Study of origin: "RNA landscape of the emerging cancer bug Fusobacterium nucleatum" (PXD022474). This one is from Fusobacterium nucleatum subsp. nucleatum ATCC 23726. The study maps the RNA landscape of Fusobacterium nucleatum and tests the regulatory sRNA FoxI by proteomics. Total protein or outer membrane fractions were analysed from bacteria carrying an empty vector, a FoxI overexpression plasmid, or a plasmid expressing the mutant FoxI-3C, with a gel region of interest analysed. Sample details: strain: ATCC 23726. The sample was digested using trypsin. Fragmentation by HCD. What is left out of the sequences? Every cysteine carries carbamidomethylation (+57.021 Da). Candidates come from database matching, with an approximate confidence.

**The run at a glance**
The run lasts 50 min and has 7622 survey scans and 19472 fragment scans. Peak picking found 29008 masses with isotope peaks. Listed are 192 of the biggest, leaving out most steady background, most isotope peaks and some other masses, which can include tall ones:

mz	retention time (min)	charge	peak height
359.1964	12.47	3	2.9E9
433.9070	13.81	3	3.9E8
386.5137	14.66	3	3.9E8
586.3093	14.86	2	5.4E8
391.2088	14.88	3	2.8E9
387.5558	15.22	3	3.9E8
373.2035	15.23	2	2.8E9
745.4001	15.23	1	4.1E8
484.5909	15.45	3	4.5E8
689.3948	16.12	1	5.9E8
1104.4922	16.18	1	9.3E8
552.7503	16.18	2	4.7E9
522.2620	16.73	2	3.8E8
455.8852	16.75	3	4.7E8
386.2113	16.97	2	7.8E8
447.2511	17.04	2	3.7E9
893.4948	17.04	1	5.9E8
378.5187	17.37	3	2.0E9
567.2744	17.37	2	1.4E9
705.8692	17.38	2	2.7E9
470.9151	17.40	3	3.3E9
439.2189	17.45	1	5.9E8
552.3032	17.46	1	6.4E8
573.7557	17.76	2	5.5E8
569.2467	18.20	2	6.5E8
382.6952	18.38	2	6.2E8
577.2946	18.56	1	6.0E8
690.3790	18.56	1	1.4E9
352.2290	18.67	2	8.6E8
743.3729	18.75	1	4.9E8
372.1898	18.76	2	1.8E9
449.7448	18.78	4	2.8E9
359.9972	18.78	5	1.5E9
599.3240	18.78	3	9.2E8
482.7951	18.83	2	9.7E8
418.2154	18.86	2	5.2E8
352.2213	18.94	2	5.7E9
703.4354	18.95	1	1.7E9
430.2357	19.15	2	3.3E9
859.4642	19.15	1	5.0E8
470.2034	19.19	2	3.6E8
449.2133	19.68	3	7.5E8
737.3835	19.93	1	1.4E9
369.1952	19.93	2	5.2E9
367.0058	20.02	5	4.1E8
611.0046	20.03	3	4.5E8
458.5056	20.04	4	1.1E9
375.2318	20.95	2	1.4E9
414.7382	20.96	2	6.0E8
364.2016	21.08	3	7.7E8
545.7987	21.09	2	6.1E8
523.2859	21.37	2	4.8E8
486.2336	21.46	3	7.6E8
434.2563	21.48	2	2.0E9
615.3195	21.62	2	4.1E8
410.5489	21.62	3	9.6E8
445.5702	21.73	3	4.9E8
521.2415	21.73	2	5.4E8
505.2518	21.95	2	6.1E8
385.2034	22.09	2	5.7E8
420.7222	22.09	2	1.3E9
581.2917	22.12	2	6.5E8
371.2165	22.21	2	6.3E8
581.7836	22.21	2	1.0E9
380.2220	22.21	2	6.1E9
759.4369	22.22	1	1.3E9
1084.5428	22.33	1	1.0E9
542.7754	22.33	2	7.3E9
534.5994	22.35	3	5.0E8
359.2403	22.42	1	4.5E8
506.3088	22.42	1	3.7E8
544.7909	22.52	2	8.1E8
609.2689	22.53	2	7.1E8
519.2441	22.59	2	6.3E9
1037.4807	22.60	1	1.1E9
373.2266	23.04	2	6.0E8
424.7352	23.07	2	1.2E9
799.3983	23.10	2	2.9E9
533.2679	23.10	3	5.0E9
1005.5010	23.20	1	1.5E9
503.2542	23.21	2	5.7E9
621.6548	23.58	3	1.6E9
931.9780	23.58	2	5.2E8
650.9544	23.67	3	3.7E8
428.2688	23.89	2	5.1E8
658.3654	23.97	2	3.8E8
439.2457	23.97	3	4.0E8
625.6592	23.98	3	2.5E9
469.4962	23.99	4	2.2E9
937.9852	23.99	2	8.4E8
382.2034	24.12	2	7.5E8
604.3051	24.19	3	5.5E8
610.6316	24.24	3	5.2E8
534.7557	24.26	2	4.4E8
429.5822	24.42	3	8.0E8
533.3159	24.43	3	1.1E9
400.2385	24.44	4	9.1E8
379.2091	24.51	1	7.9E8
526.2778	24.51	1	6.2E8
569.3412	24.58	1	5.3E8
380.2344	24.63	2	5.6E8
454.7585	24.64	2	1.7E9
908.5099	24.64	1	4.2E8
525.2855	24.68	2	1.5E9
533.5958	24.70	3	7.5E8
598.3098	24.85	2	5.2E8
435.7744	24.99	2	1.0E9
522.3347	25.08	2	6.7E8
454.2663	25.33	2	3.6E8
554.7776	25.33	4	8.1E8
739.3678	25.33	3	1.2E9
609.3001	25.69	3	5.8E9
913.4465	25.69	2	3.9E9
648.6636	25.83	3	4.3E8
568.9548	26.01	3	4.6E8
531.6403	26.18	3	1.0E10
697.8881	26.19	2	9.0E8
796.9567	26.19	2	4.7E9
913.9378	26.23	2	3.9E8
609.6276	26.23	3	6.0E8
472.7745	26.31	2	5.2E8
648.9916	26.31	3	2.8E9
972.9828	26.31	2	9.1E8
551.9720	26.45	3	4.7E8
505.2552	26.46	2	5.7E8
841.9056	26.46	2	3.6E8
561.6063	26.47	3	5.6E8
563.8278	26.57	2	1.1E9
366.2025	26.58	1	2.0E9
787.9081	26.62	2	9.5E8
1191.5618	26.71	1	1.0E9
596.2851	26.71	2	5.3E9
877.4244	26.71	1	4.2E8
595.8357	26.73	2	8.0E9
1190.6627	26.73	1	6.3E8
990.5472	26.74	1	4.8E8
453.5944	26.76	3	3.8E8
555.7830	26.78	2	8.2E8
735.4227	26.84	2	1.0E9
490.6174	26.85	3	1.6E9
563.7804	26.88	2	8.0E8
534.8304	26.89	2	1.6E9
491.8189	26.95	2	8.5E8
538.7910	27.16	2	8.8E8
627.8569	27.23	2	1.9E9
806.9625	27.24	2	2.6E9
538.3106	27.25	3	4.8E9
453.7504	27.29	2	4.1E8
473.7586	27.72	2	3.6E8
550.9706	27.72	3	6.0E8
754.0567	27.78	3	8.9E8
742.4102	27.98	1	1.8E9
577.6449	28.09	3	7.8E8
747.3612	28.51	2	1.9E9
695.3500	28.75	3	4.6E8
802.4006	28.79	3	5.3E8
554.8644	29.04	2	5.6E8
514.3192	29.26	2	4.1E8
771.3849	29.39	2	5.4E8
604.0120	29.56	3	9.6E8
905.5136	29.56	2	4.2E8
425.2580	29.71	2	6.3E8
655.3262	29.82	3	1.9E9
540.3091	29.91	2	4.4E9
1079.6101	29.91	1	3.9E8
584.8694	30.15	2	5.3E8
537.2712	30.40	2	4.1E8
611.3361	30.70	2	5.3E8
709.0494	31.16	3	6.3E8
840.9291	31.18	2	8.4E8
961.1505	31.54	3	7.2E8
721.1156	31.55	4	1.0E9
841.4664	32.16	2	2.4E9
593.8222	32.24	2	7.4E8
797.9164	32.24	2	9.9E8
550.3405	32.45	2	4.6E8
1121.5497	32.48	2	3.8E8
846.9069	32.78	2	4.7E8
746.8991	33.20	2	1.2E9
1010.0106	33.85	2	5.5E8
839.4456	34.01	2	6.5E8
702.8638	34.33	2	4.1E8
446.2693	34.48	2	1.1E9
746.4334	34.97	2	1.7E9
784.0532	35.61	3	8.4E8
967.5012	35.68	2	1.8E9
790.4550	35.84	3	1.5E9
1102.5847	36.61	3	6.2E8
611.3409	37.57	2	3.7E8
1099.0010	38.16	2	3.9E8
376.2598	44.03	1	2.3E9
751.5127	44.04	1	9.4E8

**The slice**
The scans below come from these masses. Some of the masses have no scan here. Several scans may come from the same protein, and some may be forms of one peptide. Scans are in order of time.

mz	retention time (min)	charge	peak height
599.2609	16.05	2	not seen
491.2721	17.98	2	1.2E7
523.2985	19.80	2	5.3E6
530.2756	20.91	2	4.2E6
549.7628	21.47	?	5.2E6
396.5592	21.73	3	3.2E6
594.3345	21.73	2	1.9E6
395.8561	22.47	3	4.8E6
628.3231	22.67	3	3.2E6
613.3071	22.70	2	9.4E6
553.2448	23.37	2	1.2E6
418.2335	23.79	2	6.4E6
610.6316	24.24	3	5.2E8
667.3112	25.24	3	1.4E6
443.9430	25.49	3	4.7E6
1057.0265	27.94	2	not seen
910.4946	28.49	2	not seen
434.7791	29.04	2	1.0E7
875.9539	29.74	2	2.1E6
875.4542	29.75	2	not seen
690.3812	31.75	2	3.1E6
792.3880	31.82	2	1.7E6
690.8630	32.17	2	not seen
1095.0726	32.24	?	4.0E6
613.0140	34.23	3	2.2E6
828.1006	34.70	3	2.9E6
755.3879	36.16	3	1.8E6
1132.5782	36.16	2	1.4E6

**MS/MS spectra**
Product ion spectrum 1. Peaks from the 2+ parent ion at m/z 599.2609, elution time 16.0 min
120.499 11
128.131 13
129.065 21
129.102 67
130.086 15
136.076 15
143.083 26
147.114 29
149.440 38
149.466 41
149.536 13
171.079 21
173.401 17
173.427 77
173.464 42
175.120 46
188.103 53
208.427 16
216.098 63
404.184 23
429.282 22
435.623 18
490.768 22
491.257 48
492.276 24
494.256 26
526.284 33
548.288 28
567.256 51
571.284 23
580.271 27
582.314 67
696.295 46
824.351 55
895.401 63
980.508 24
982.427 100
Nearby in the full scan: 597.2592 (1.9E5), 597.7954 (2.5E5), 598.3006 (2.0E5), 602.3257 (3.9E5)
Peptide call: NTSAQEYNDR
Conf.: near certain, 99%
Protein: BD-FAE-like domain-containing protein (HMPREF0397_0259, D5RAM4)
Marked peaks: {"y1": 175.120, "y3": 404.184, "y4": 567.256, "y5": 696.295, "y6": 824.351, "y7": 895.401, "y8": 982.427, "b2": 216.098, "a2": 188.103, "imm. Y": 136.076}

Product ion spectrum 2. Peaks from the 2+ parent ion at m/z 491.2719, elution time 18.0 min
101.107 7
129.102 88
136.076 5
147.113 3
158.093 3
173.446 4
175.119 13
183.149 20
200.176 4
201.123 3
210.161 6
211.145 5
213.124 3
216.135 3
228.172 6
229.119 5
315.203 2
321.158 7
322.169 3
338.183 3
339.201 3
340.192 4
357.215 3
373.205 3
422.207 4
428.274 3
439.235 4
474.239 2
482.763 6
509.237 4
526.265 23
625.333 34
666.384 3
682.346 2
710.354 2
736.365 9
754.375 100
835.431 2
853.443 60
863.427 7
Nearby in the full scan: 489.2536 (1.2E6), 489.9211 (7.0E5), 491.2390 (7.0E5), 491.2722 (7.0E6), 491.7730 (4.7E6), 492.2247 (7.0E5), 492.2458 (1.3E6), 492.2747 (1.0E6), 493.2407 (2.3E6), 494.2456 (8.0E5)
Peptide call: KVEVSTYR
Conf.: near certain, 99%
Protein: Glutathione hydrolase proenzyme (ggt, D5REB7)
Marked peaks: {"y1": 175.119, "y2": 338.183, "y3": 439.235, "y4": 526.265, "y5": 625.333, "y6": 754.375, "y7": 853.443, "b2": 228.172, "b3": 357.215, "y1-NH3": 158.093, "y2-NH3": 321.158, "y3-NH3": 422.207, "y4-NH3": 509.237, "y6-H2O": 736.365, "y7-H2O": 835.431, "b2-H2O": 210.161, "b2-NH3": 211.145, "b3-H2O": 339.201, "b3-NH3": 340.192, "a1": 101.107, "a2": 200.176, "prec-NH3++": 482.763, "int. VE-CO": 201.123, "int. VE": 229.119, "imm. Y": 136.076}

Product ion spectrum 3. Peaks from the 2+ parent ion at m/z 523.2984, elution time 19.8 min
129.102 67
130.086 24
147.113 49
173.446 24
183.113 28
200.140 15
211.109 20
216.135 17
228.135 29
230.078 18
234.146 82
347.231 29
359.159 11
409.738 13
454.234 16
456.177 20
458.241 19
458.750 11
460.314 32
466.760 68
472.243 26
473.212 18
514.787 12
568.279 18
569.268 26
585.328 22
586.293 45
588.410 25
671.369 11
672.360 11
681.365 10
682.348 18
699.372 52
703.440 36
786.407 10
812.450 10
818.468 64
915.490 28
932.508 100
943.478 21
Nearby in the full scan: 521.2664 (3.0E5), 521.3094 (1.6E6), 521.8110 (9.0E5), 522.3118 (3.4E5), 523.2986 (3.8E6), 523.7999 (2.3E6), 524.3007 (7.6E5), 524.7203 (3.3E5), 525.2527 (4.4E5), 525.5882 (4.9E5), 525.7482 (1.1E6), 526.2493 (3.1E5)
Peptide call: INDDKLISK
Conf.: near certain, 99%
Protein: Glutathione hydrolase proenzyme (ggt, D5REB7)
Marked peaks: {"y1": 147.113, "y2": 234.146, "y3": 347.231, "y4": 460.314, "y5": 588.410, "y6": 703.440, "y7": 818.468, "y7++": 409.738, "y8": 932.508, "y8++": 466.760, "b2": 228.135, "b5": 586.293, "b6": 699.372, "b7": 812.450, "y1-H2O": 129.102, "y1-NH3": 130.086, "y2-H2O": 216.135, "y8-NH3": 915.490, "y8-NH3++": 458.241, "b2-NH3": 211.109, "b5-H2O": 568.279, "b5-NH3": 569.268, "b6-H2O": 681.365, "b6-NH3": 682.348, "a2": 200.140, "prec-NH3++": 514.787, "int. ND": 230.078, "int. DDK": 359.159, "int. DDKL": 472.243}

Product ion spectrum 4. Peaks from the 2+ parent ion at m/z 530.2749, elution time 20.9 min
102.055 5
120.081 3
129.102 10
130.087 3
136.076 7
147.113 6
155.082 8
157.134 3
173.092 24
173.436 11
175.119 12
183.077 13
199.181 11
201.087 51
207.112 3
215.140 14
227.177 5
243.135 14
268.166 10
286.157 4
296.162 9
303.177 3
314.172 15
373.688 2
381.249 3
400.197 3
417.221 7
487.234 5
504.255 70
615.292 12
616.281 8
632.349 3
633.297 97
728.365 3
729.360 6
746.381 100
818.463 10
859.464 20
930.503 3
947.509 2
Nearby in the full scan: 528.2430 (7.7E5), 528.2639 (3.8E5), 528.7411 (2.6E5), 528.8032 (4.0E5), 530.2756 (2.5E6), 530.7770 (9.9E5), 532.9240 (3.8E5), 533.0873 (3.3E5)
Peptide call: EAILESNQR
Conf.: near certain, 99%
Protein: ATPase (HMPREF0397_0340, D5RAV5)
Marked peaks: {"y1": 175.119, "y2": 303.177, "y3": 417.221, "y4": 504.255, "y5": 633.297, "y6": 746.381, "y7": 859.464, "y8": 930.503, "b2": 201.087, "b3": 314.172, "y3-NH3": 400.197, "y5-H2O": 615.292, "y6-H2O": 728.365, "y6-NH3": 729.360, "b2-H2O": 183.077, "b3-H2O": 296.162, "a1": 102.055, "a2": 173.092, "int. IL-CO": 199.181, "int. LE-CO": 215.140, "int. IL": 227.177, "int. LE": 243.135}

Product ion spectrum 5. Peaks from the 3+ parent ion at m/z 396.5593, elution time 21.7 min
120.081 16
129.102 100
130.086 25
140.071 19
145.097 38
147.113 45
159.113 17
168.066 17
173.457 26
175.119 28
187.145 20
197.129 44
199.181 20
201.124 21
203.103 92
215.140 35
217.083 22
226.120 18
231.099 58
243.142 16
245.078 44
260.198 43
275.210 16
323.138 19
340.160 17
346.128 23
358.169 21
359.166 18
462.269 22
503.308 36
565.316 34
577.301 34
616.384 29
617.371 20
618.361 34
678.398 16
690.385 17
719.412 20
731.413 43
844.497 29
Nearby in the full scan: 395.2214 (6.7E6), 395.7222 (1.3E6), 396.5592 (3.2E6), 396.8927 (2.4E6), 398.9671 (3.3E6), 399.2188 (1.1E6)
Peptide call: ITELDLNNKK
Conf.: near certain, 99%
Protein: 4-hydroxy-3-methylbut-2-enyl diphosphate reductase (ispH, Q8RI52)
Marked peaks: {"y1": 147.113, "y2": 275.210, "y5": 616.384, "y6": 731.413, "y7": 844.497, "b2": 215.140, "y1-H2O": 129.102, "y1-NH3": 130.086, "b2-H2O": 197.129, "a2": 187.145}

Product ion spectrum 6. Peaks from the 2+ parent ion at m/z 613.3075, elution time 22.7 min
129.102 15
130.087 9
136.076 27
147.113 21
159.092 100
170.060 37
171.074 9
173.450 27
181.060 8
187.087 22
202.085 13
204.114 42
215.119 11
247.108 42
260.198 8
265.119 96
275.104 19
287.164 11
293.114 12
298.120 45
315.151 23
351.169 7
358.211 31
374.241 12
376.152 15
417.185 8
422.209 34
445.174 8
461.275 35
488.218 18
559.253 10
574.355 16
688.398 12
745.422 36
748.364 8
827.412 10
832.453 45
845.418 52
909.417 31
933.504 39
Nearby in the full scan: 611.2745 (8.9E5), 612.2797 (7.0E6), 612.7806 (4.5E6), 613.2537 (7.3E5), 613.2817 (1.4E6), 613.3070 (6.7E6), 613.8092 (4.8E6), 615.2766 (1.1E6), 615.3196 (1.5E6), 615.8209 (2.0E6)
Peptide call: EYTSGNLSNIK
Conf.: near certain, 99%
Protein: Glutathione hydrolase proenzyme (ggt, D5REB7)
Marked peaks: {"y1": 147.113, "y2": 260.198, "y3": 374.241, "y4": 461.275, "y5": 574.355, "y6": 688.398, "y7": 745.422, "y8": 832.453, "y9": 933.504, "b2": 293.114, "y1-H2O": 129.102, "y1-NH3": 130.087, "b2-H2O": 275.104, "b3-H2O": 376.152, "a2": 265.119, "imm. Y": 136.076}

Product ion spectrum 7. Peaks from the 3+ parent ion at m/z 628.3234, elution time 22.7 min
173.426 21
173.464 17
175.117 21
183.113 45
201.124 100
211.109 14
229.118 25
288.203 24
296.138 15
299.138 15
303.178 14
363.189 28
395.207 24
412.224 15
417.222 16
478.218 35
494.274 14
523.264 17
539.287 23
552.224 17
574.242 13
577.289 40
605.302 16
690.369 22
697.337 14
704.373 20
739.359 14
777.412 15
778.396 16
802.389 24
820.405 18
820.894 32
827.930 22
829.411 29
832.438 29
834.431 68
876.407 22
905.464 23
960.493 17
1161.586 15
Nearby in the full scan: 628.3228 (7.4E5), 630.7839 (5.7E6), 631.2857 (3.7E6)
Peptide call: EVVGTHVQQAGSLVDSEK
Conf.: near certain, 99%
Protein: a variant or close relative of Alanine--tRNA ligase (alaS, Q8RFJ8)
Marked peaks: {"y3": 363.189, "y4": 478.218, "y5": 577.289, "y6": 690.369, "y7": 777.412, "y8": 834.431, "y9": 905.464, "y11": 1161.586, "y15++": 778.396, "y16++": 827.930, "b2": 229.118, "b2-H2O": 211.109, "b6-H2O": 605.302, "b7-H2O": 704.373, "b8-H2O": 832.438, "b8-NH3++": 417.222, "b9-H2O": 960.493, "a2": 201.124, "int. GTH": 296.138, "int. VGTH": 395.207}

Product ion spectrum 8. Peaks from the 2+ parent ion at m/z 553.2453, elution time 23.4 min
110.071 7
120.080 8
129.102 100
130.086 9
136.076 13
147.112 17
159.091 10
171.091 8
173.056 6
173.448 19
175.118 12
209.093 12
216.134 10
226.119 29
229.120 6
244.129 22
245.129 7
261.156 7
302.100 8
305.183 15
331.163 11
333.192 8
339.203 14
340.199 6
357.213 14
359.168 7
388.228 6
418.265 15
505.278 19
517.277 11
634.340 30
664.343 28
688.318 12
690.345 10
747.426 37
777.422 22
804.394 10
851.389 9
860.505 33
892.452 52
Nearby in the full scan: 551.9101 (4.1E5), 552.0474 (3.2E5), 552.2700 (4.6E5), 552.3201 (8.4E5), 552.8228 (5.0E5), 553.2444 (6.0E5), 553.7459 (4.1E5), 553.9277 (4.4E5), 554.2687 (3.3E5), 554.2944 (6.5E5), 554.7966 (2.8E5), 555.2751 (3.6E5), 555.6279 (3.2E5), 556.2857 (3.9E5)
Peptide call: DGEVQDEWK
Conf.: very likely, 90%
Protein: Glutathione hydrolase proenzyme (ggt, D5REB7)
Marked peaks: {"y1": 147.112, "y2": 333.192, "y6": 804.394, "b2": 173.056, "b3": 302.100, "y1-H2O": 129.102, "y1-NH3": 130.086, "imm. W": 159.091}

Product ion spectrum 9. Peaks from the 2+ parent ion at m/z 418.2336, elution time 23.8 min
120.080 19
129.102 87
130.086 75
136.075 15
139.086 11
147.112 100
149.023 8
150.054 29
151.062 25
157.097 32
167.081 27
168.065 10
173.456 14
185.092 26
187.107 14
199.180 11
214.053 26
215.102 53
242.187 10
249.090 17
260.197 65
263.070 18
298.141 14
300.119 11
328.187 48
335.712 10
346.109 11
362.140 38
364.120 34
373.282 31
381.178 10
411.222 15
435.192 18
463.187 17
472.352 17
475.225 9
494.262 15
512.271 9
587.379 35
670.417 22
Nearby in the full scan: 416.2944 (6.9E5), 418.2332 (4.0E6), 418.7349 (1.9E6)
Peptide call: TM[Oxidation]DVLLK
Conf.: near certain, 99%
Protein: Glutathione hydrolase proenzyme (ggt, D5REB7)
Marked peaks: {"y1": 147.112, "y2": 260.197, "y3": 373.282, "y4": 472.352, "y5": 587.379, "b2": 249.090, "b3": 364.120, "b4": 463.187, "y1-H2O": 129.102, "y1-NH3": 130.086, "y2-H2O": 242.187, "y6-CH4SO": 670.417, "b2-CH4SO": 185.092, "b3-CH4SO": 300.119, "b3-H2O": 346.109, "b5-CH4SO": 512.271, "a4": 435.192, "int. DVL": 328.187, "int. M[Oxidation]DV": 362.140, "int. M[Oxidation]DVL": 475.225}

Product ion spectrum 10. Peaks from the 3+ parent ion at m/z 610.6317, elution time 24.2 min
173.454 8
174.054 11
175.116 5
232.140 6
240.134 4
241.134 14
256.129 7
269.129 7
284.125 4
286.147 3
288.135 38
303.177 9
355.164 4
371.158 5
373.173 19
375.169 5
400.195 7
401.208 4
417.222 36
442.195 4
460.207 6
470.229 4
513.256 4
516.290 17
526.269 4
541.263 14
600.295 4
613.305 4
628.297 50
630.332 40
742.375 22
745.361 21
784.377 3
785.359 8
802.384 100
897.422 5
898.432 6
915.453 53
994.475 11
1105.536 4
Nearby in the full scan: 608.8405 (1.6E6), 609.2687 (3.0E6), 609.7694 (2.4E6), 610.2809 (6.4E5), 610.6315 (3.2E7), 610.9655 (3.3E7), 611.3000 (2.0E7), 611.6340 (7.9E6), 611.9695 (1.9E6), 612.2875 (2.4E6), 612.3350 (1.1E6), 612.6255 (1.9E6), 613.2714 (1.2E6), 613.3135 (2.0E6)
Peptide call: no peptide assigned

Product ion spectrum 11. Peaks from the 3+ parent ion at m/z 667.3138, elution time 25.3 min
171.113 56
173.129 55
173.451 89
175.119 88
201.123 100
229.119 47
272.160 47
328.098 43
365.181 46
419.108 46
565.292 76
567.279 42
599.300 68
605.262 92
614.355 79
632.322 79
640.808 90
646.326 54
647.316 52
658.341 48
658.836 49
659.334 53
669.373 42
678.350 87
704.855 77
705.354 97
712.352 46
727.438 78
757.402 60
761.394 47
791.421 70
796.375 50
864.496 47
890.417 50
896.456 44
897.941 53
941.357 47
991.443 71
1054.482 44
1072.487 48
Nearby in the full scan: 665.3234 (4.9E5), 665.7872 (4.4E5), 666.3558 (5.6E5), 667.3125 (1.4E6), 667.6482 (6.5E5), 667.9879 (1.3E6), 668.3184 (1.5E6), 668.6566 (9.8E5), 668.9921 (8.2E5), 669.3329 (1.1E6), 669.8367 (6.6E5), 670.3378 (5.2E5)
Peptide call: DM[Oxidation]GHNSAETIHILAEAM[Oxidation]K
Conf.: toss-up, 60%
Protein: Glutathione hydrolase proenzyme (ggt, D5REB7), if the peptide is right
Marked peaks: {"y3": 365.181, "y6": 678.350, "y7": 791.421, "b11++": 605.262, "y6-CH4SO": 614.355, "y7-CH4SO": 727.438, "y8-CH4SO": 864.496, "b9-H2O": 941.357}

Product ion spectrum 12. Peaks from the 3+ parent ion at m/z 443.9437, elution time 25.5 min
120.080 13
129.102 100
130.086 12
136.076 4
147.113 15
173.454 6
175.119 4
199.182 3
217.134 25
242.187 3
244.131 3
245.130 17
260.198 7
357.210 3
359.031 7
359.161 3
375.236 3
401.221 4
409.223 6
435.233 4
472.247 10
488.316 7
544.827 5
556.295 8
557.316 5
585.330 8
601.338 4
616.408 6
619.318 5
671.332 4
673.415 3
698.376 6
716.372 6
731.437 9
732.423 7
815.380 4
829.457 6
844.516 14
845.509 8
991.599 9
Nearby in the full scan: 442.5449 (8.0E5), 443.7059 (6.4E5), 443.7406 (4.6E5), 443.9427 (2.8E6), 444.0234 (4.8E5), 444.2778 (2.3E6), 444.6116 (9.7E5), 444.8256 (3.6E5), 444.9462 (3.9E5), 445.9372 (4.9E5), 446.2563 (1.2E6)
Peptide call: IKPFIDKDIIK
Conf.: near certain, 99%
Protein: ATPase (HMPREF0397_0340, D5RAV5)
Marked peaks: {"y1": 147.113, "y2": 260.198, "y4": 488.316, "y5": 616.408, "y6": 731.437, "y7": 844.516, "y8": 991.599, "y9++": 544.827, "b2": 242.187, "y1-H2O": 129.102, "y1-NH3": 130.086, "y6-H2O++": 357.210, "int. DKD": 359.161, "int. IDKD": 472.247, "int. PFIDK": 601.338, "int. PFIDKD": 716.372, "imm. F": 120.080}

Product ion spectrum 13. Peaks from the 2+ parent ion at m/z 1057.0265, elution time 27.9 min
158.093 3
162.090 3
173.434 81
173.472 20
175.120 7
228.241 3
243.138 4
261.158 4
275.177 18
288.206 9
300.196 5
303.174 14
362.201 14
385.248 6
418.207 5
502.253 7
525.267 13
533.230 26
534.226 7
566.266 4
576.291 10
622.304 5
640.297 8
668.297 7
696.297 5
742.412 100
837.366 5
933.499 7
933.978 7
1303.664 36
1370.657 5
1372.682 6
Peptide call: unassigned

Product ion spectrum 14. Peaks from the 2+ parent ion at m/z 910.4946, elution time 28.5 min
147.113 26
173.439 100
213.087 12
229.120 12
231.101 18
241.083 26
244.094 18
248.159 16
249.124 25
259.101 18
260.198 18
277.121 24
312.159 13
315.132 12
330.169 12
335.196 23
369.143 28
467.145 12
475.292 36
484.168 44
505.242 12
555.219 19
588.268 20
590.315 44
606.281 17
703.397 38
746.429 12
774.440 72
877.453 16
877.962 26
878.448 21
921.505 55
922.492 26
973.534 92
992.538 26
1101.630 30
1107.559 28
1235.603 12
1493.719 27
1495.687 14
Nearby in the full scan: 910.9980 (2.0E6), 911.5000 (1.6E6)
Peptide call: EFLDTLKPIQSNVSTK
Conf.: very likely, 90%
Protein: ATPase (HMPREF0397_0340, D5RAV5)
Marked peaks: {"y1": 147.113, "y2": 248.159, "y3": 335.196, "y9": 973.534, "y10": 1101.630, "b2": 277.121, "b5": 606.281, "b5-H2O": 588.268, "a2": 249.124, "int. LDT-H2O": 312.159, "int. LDT": 330.169}

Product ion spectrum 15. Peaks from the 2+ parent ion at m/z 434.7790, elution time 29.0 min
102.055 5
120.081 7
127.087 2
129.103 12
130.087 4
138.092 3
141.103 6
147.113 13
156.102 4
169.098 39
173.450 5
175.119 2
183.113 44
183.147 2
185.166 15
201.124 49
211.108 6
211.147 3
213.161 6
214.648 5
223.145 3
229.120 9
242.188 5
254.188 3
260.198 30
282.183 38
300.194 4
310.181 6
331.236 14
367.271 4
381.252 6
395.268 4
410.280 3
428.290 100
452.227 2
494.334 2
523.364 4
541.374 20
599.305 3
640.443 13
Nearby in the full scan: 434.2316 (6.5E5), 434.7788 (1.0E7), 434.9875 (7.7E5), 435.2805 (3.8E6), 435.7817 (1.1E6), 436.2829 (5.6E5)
Peptide call: EVVLPALK
Conf.: near certain, 99%
Protein: Glutathione hydrolase proenzyme (ggt, D5REB7)
Marked peaks: {"y1": 147.113, "y2": 260.198, "y3": 331.236, "y4": 428.290, "y4++": 214.648, "y5": 541.374, "y6": 640.443, "b2": 229.120, "y1-H2O": 129.103, "y1-NH3": 130.087, "y2-H2O": 242.188, "y4-H2O": 410.280, "b2-H2O": 211.108, "b3-H2O": 310.181, "a1": 102.055, "a2": 201.124, "a3": 300.194, "int. PA-CO": 141.103, "int. PA": 169.098, "int. VL-CO": 185.166, "int. LP": 211.147, "int. VL": 213.161, "int. LPA": 282.183, "int. VLPA": 381.252, "int. LPAL": 395.268}

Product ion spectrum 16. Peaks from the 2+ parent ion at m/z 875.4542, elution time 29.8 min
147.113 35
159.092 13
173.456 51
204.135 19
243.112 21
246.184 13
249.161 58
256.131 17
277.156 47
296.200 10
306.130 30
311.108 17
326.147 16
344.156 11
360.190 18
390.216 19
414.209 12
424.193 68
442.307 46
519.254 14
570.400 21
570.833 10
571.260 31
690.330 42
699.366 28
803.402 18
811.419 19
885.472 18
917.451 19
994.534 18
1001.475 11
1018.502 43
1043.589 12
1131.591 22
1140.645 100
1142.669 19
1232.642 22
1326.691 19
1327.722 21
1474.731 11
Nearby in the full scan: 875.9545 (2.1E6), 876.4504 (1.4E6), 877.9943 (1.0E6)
Peptide call: IYM[Oxidation]WPSAWEKPVVK
Conf.: near certain, 99%
Protein: Glutathione hydrolase proenzyme (ggt, D5REB7)
Marked peaks: {"y1": 147.113, "y2": 246.184, "y4": 442.307, "y5": 570.400, "y9": 1043.589, "y10": 1140.645, "y10++": 570.833, "b2": 277.156, "b3": 424.193, "a2": 249.161, "int. PSA": 256.131, "int. PVV": 296.200, "int. YM[Oxidation]": 311.108, "imm. W": 159.092}

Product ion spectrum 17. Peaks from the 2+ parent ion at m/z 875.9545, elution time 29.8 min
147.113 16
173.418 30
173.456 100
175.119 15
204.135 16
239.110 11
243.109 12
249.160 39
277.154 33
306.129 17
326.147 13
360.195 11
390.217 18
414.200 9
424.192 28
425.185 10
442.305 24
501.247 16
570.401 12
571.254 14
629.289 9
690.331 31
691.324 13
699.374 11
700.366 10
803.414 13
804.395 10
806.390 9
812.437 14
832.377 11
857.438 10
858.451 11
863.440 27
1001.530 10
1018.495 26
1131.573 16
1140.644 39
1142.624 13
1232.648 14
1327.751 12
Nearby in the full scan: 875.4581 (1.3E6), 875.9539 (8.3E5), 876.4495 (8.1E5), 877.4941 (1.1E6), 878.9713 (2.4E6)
Peptide call: IYM[Oxidation]WPSAWEKPVVK at M+1
Conf.: likely, 75%
Protein: Glutathione hydrolase proenzyme (ggt, D5REB7), if the peptide is right
Marked peaks: {"y1": 147.113, "y4": 442.305, "y5": 570.401, "y10": 1140.644, "b2": 277.154, "b3": 424.192, "b3-CH4SO": 360.195, "a2": 249.160, "int. PSAWE": 571.254}

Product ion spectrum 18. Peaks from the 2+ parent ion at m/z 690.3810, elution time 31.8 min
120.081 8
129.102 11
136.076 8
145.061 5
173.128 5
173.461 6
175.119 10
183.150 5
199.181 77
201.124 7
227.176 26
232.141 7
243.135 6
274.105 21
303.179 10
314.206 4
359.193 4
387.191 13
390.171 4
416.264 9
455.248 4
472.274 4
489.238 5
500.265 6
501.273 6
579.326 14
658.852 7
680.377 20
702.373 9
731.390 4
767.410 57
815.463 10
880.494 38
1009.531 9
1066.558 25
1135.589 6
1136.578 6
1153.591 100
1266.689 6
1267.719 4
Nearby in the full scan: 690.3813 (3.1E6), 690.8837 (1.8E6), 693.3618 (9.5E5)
Peptide call: LLSGELSTYLAGR
Conf.: near certain, 99%
Protein: ATPase (HMPREF0397_0340, D5RAV5)
Marked peaks: {"y1": 175.119, "y2": 232.141, "y3": 303.179, "y4": 416.264, "y5": 579.326, "y6": 680.377, "y7": 767.410, "y8": 880.494, "y9": 1009.531, "y10": 1066.558, "y11": 1153.591, "y12": 1266.689, "b2": 227.176, "b3": 314.206, "y11-H2O": 1135.589, "y11-NH3": 1136.578, "a2": 199.181, "int. SG": 145.061, "int. LS-CO": 173.128, "int. LS": 201.124, "int. EL": 243.135, "int. SGE": 274.105, "int. LSGE": 387.191, "imm. Y": 136.076}

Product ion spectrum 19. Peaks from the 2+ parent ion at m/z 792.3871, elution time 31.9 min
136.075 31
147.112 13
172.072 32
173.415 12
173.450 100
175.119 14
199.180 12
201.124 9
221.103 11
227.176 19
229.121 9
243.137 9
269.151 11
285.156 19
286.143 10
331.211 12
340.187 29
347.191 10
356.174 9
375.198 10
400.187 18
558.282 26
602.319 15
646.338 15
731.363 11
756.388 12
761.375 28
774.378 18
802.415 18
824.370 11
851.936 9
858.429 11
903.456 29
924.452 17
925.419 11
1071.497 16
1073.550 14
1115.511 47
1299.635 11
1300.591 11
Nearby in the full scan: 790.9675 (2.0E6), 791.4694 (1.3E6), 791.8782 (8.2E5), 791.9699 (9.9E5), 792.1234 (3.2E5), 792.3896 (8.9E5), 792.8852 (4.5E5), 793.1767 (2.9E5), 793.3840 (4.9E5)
Peptide call: NGIDIFYN[Deamidated]GEIAEK
Conf.: near certain, 99%
Protein: Glutathione hydrolase proenzyme (ggt, D5REB7)
Marked peaks: {"y1": 147.112, "y3": 347.191, "y6": 646.338, "y7": 761.375, "y9": 1071.497, "b2": 172.072, "b3": 285.156, "b4": 400.187, "imm. Y": 136.075}

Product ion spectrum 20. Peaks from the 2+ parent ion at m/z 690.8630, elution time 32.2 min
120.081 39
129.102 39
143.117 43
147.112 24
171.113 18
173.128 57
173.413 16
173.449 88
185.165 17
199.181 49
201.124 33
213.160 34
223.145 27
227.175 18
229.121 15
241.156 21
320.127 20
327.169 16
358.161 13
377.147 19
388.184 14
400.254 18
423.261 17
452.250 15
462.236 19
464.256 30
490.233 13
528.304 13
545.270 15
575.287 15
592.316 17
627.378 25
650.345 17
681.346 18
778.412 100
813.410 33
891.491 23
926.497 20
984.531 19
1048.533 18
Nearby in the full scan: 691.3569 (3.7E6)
Peptide call: GIDGFIPTQFASK
Conf.: near certain, 99%
Protein: 4-hydroxy-3-methylbut-2-enyl diphosphate reductase (ispH, Q8RI52)
Marked peaks: {"y1": 147.112, "y4": 452.250, "y7": 778.412, "y8": 891.491, "b2": 171.113, "b5": 490.233, "y1-H2O": 129.102, "a2": 143.117, "a5": 462.236, "int. PTQFA": 545.270, "imm. F": 120.081}

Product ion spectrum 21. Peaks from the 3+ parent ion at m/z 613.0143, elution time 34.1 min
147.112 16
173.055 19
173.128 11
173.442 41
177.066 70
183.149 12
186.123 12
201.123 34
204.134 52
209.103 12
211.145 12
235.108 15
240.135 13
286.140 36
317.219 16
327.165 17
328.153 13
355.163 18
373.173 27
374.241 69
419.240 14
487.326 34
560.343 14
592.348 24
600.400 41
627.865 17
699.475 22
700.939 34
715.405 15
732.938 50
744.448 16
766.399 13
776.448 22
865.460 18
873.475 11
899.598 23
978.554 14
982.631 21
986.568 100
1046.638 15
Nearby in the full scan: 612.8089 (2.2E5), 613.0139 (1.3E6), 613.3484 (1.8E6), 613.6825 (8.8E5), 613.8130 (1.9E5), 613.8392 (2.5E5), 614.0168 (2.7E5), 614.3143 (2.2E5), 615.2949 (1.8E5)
Peptide call: no confident match

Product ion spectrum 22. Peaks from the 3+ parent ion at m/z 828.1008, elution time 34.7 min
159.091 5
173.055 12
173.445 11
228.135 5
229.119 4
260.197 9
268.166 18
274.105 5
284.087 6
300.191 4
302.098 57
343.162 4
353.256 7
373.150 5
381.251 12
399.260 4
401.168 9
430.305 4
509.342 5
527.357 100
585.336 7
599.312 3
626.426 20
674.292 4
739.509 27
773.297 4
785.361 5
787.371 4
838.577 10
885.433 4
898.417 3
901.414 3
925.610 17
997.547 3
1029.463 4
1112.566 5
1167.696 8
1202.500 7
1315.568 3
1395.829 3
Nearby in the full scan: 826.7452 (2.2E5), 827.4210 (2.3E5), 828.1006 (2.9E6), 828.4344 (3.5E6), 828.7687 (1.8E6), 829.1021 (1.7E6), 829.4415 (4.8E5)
Peptide call: DGEVQDEWKDLGGQSVLVPGLLK
Conf.: near certain, 99%
Protein: Glutathione hydrolase proenzyme (ggt, D5REB7)
Marked peaks: {"y2": 260.197, "y4": 430.305, "y5": 527.357, "y6": 626.426, "y7": 739.509, "y8": 838.577, "y9": 925.610, "y14": 1395.829, "b2": 173.055, "b3": 302.098, "b4": 401.168, "b7": 773.297, "b10": 1202.500, "b3-H2O": 284.087, "a3": 274.105, "int. VQ": 228.135, "int. EV": 229.119, "int. PGL": 268.166, "int. SVL": 300.191, "int. VQD": 343.162, "int. PGLL": 381.251, "int. SVLV": 399.260, "imm. W": 159.091}

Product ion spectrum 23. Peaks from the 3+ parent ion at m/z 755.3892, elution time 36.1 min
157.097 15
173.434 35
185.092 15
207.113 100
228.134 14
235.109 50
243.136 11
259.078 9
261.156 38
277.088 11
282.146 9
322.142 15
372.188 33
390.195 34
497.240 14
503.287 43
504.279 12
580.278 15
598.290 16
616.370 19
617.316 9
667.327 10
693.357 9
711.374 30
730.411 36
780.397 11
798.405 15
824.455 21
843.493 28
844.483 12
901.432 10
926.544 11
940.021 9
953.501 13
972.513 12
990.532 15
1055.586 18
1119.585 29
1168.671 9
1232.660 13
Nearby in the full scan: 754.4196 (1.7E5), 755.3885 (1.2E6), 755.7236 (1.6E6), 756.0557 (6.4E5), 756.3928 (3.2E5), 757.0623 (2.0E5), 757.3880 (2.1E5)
Peptide call: SFSPPSSGATLIEM[Oxidation]LNIIENK
Conf.: near certain, 99%
Protein: Glutathione hydrolase proenzyme (ggt, D5REB7)
Marked peaks: {"y2": 261.156, "y3": 390.195, "y4": 503.287, "y5": 616.370, "y6": 730.411, "y7": 843.493, "y8": 990.532, "y9": 1119.585, "y10": 1232.660, "b2": 235.109, "b3": 322.142, "y3-H2O": 372.188, "y4-H2O++": 243.136, "y8-H2O": 972.513, "a2": 207.113, "int. SP-CO": 157.097, "int. SP": 185.092, "int. LN": 228.134, "int. EM[Oxidation]": 277.088, "int. SPP": 282.146, "int. PPSSGA": 497.240}

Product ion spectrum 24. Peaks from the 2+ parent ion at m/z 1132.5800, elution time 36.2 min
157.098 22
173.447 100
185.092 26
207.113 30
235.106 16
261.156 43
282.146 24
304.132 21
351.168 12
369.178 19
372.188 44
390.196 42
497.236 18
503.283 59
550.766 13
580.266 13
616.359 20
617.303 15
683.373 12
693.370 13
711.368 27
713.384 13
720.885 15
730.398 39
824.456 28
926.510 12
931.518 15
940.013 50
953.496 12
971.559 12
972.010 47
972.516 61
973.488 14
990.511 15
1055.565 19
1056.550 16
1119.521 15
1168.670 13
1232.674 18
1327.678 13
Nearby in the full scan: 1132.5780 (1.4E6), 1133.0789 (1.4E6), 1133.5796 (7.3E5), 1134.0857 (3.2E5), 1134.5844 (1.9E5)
The same neutral mass as scan 23, at another charge and at about the same time. The peaks in common include that scan's b2, y2, y3, y4, y5, y6, y8 and y10.
Peptide call: SFSPPSSGATLIEM[Oxidation]LNIIENK
Conf.: very likely, 90%
Protein: Glutathione hydrolase proenzyme (ggt, D5REB7)
Marked peaks: {"y2": 261.156, "y3": 390.196, "y4": 503.283, "y5": 616.359, "y6": 730.398, "y8": 990.511, "y10": 1232.674, "y18++": 972.010, "b2": 235.106, "y3-H2O": 372.188, "y6-NH3": 713.384, "y8-H2O": 972.516, "y8-NH3": 973.488, "y9-CH4SO": 1055.565, "y18-CH4SO++": 940.013, "b3-H2O": 304.132, "a2": 207.113, "int. SP-CO": 157.098, "int. SP": 185.092, "int. PPSSGA": 497.236}

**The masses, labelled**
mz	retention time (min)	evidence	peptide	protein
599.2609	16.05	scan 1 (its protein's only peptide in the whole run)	NTSAQEYNDR	BD-FAE-like domain-containing protein (D5RAM4) (rests on one peptide)
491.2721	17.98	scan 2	KVEVSTYR	ggt
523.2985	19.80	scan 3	INDDKLISK	ggt
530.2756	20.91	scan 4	EAILESNQR	ATPase (D5RAV5)
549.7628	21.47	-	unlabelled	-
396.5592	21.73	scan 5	ITELDLNNKK	ispH
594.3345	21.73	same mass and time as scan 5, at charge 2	ITELDLNNKK	ispH
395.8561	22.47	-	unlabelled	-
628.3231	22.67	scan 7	EVVGTHVQQAGSLVDSEK	a variant or close relative of alaS
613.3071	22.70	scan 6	EYTSGNLSNIK	ggt
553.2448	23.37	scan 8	DGEVQDEWK	ggt
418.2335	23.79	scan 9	TM[Oxidation]DVLLK	ggt
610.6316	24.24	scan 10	unlabelled	-
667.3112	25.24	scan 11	DM[Oxidation]GHNSAETIHILAEAM[Oxidation]K (uncertain)	ggt, if the peptide is right
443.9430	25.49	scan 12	IKPFIDKDIIK	ATPase (D5RAV5)
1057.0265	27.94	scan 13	unlabelled	-
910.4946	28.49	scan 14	EFLDTLKPIQSNVSTK	ATPase (D5RAV5)
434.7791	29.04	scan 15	EVVLPALK	ggt
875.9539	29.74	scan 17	IYM[Oxidation]WPSAWEKPVVK at M+1 (uncertain)	ggt, if the peptide is right
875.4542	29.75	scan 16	IYM[Oxidation]WPSAWEKPVVK	ggt
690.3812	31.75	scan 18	LLSGELSTYLAGR	ATPase (D5RAV5)
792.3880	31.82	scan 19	NGIDIFYN[Deamidated]GEIAEK	ggt
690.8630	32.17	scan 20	GIDGFIPTQFASK	ispH
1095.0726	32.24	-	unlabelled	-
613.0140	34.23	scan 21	unlabelled	-
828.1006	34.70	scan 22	DGEVQDEWKDLGGQSVLVPGLLK	ggt
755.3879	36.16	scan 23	SFSPPSSGATLIEM[Oxidation]LNIIENK	ggt
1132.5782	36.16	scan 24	SFSPPSSGATLIEM[Oxidation]LNIIENK	ggt

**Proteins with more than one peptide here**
- Scans 2, 3, 6, 8, 9, 15, 16, 19, 22, 23 and 24: 10 peptides of Glutathione hydrolase proenzyme (ggt, D5REB7). These scans cover residues 7-20, 105-134, 143-150, 214-227, 253-260, 266-286, 325-333 and 349-359 of its 570 residues. Scans 11 and 17 may belong here too.
- Scans 4, 12, 14 and 18: 4 peptides of ATPase (HMPREF0397_0340, D5RAV5). These scans cover residues 11-21, 125-137, 150-165 and 296-304 of its 402 residues.
- Scans 5 and 20: 2 peptides of 4-hydroxy-3-methylbut-2-enyl diphosphate reductase (ispH, Q8RI52). These scans cover residues 701-710 and 755-767 of its 827 residues.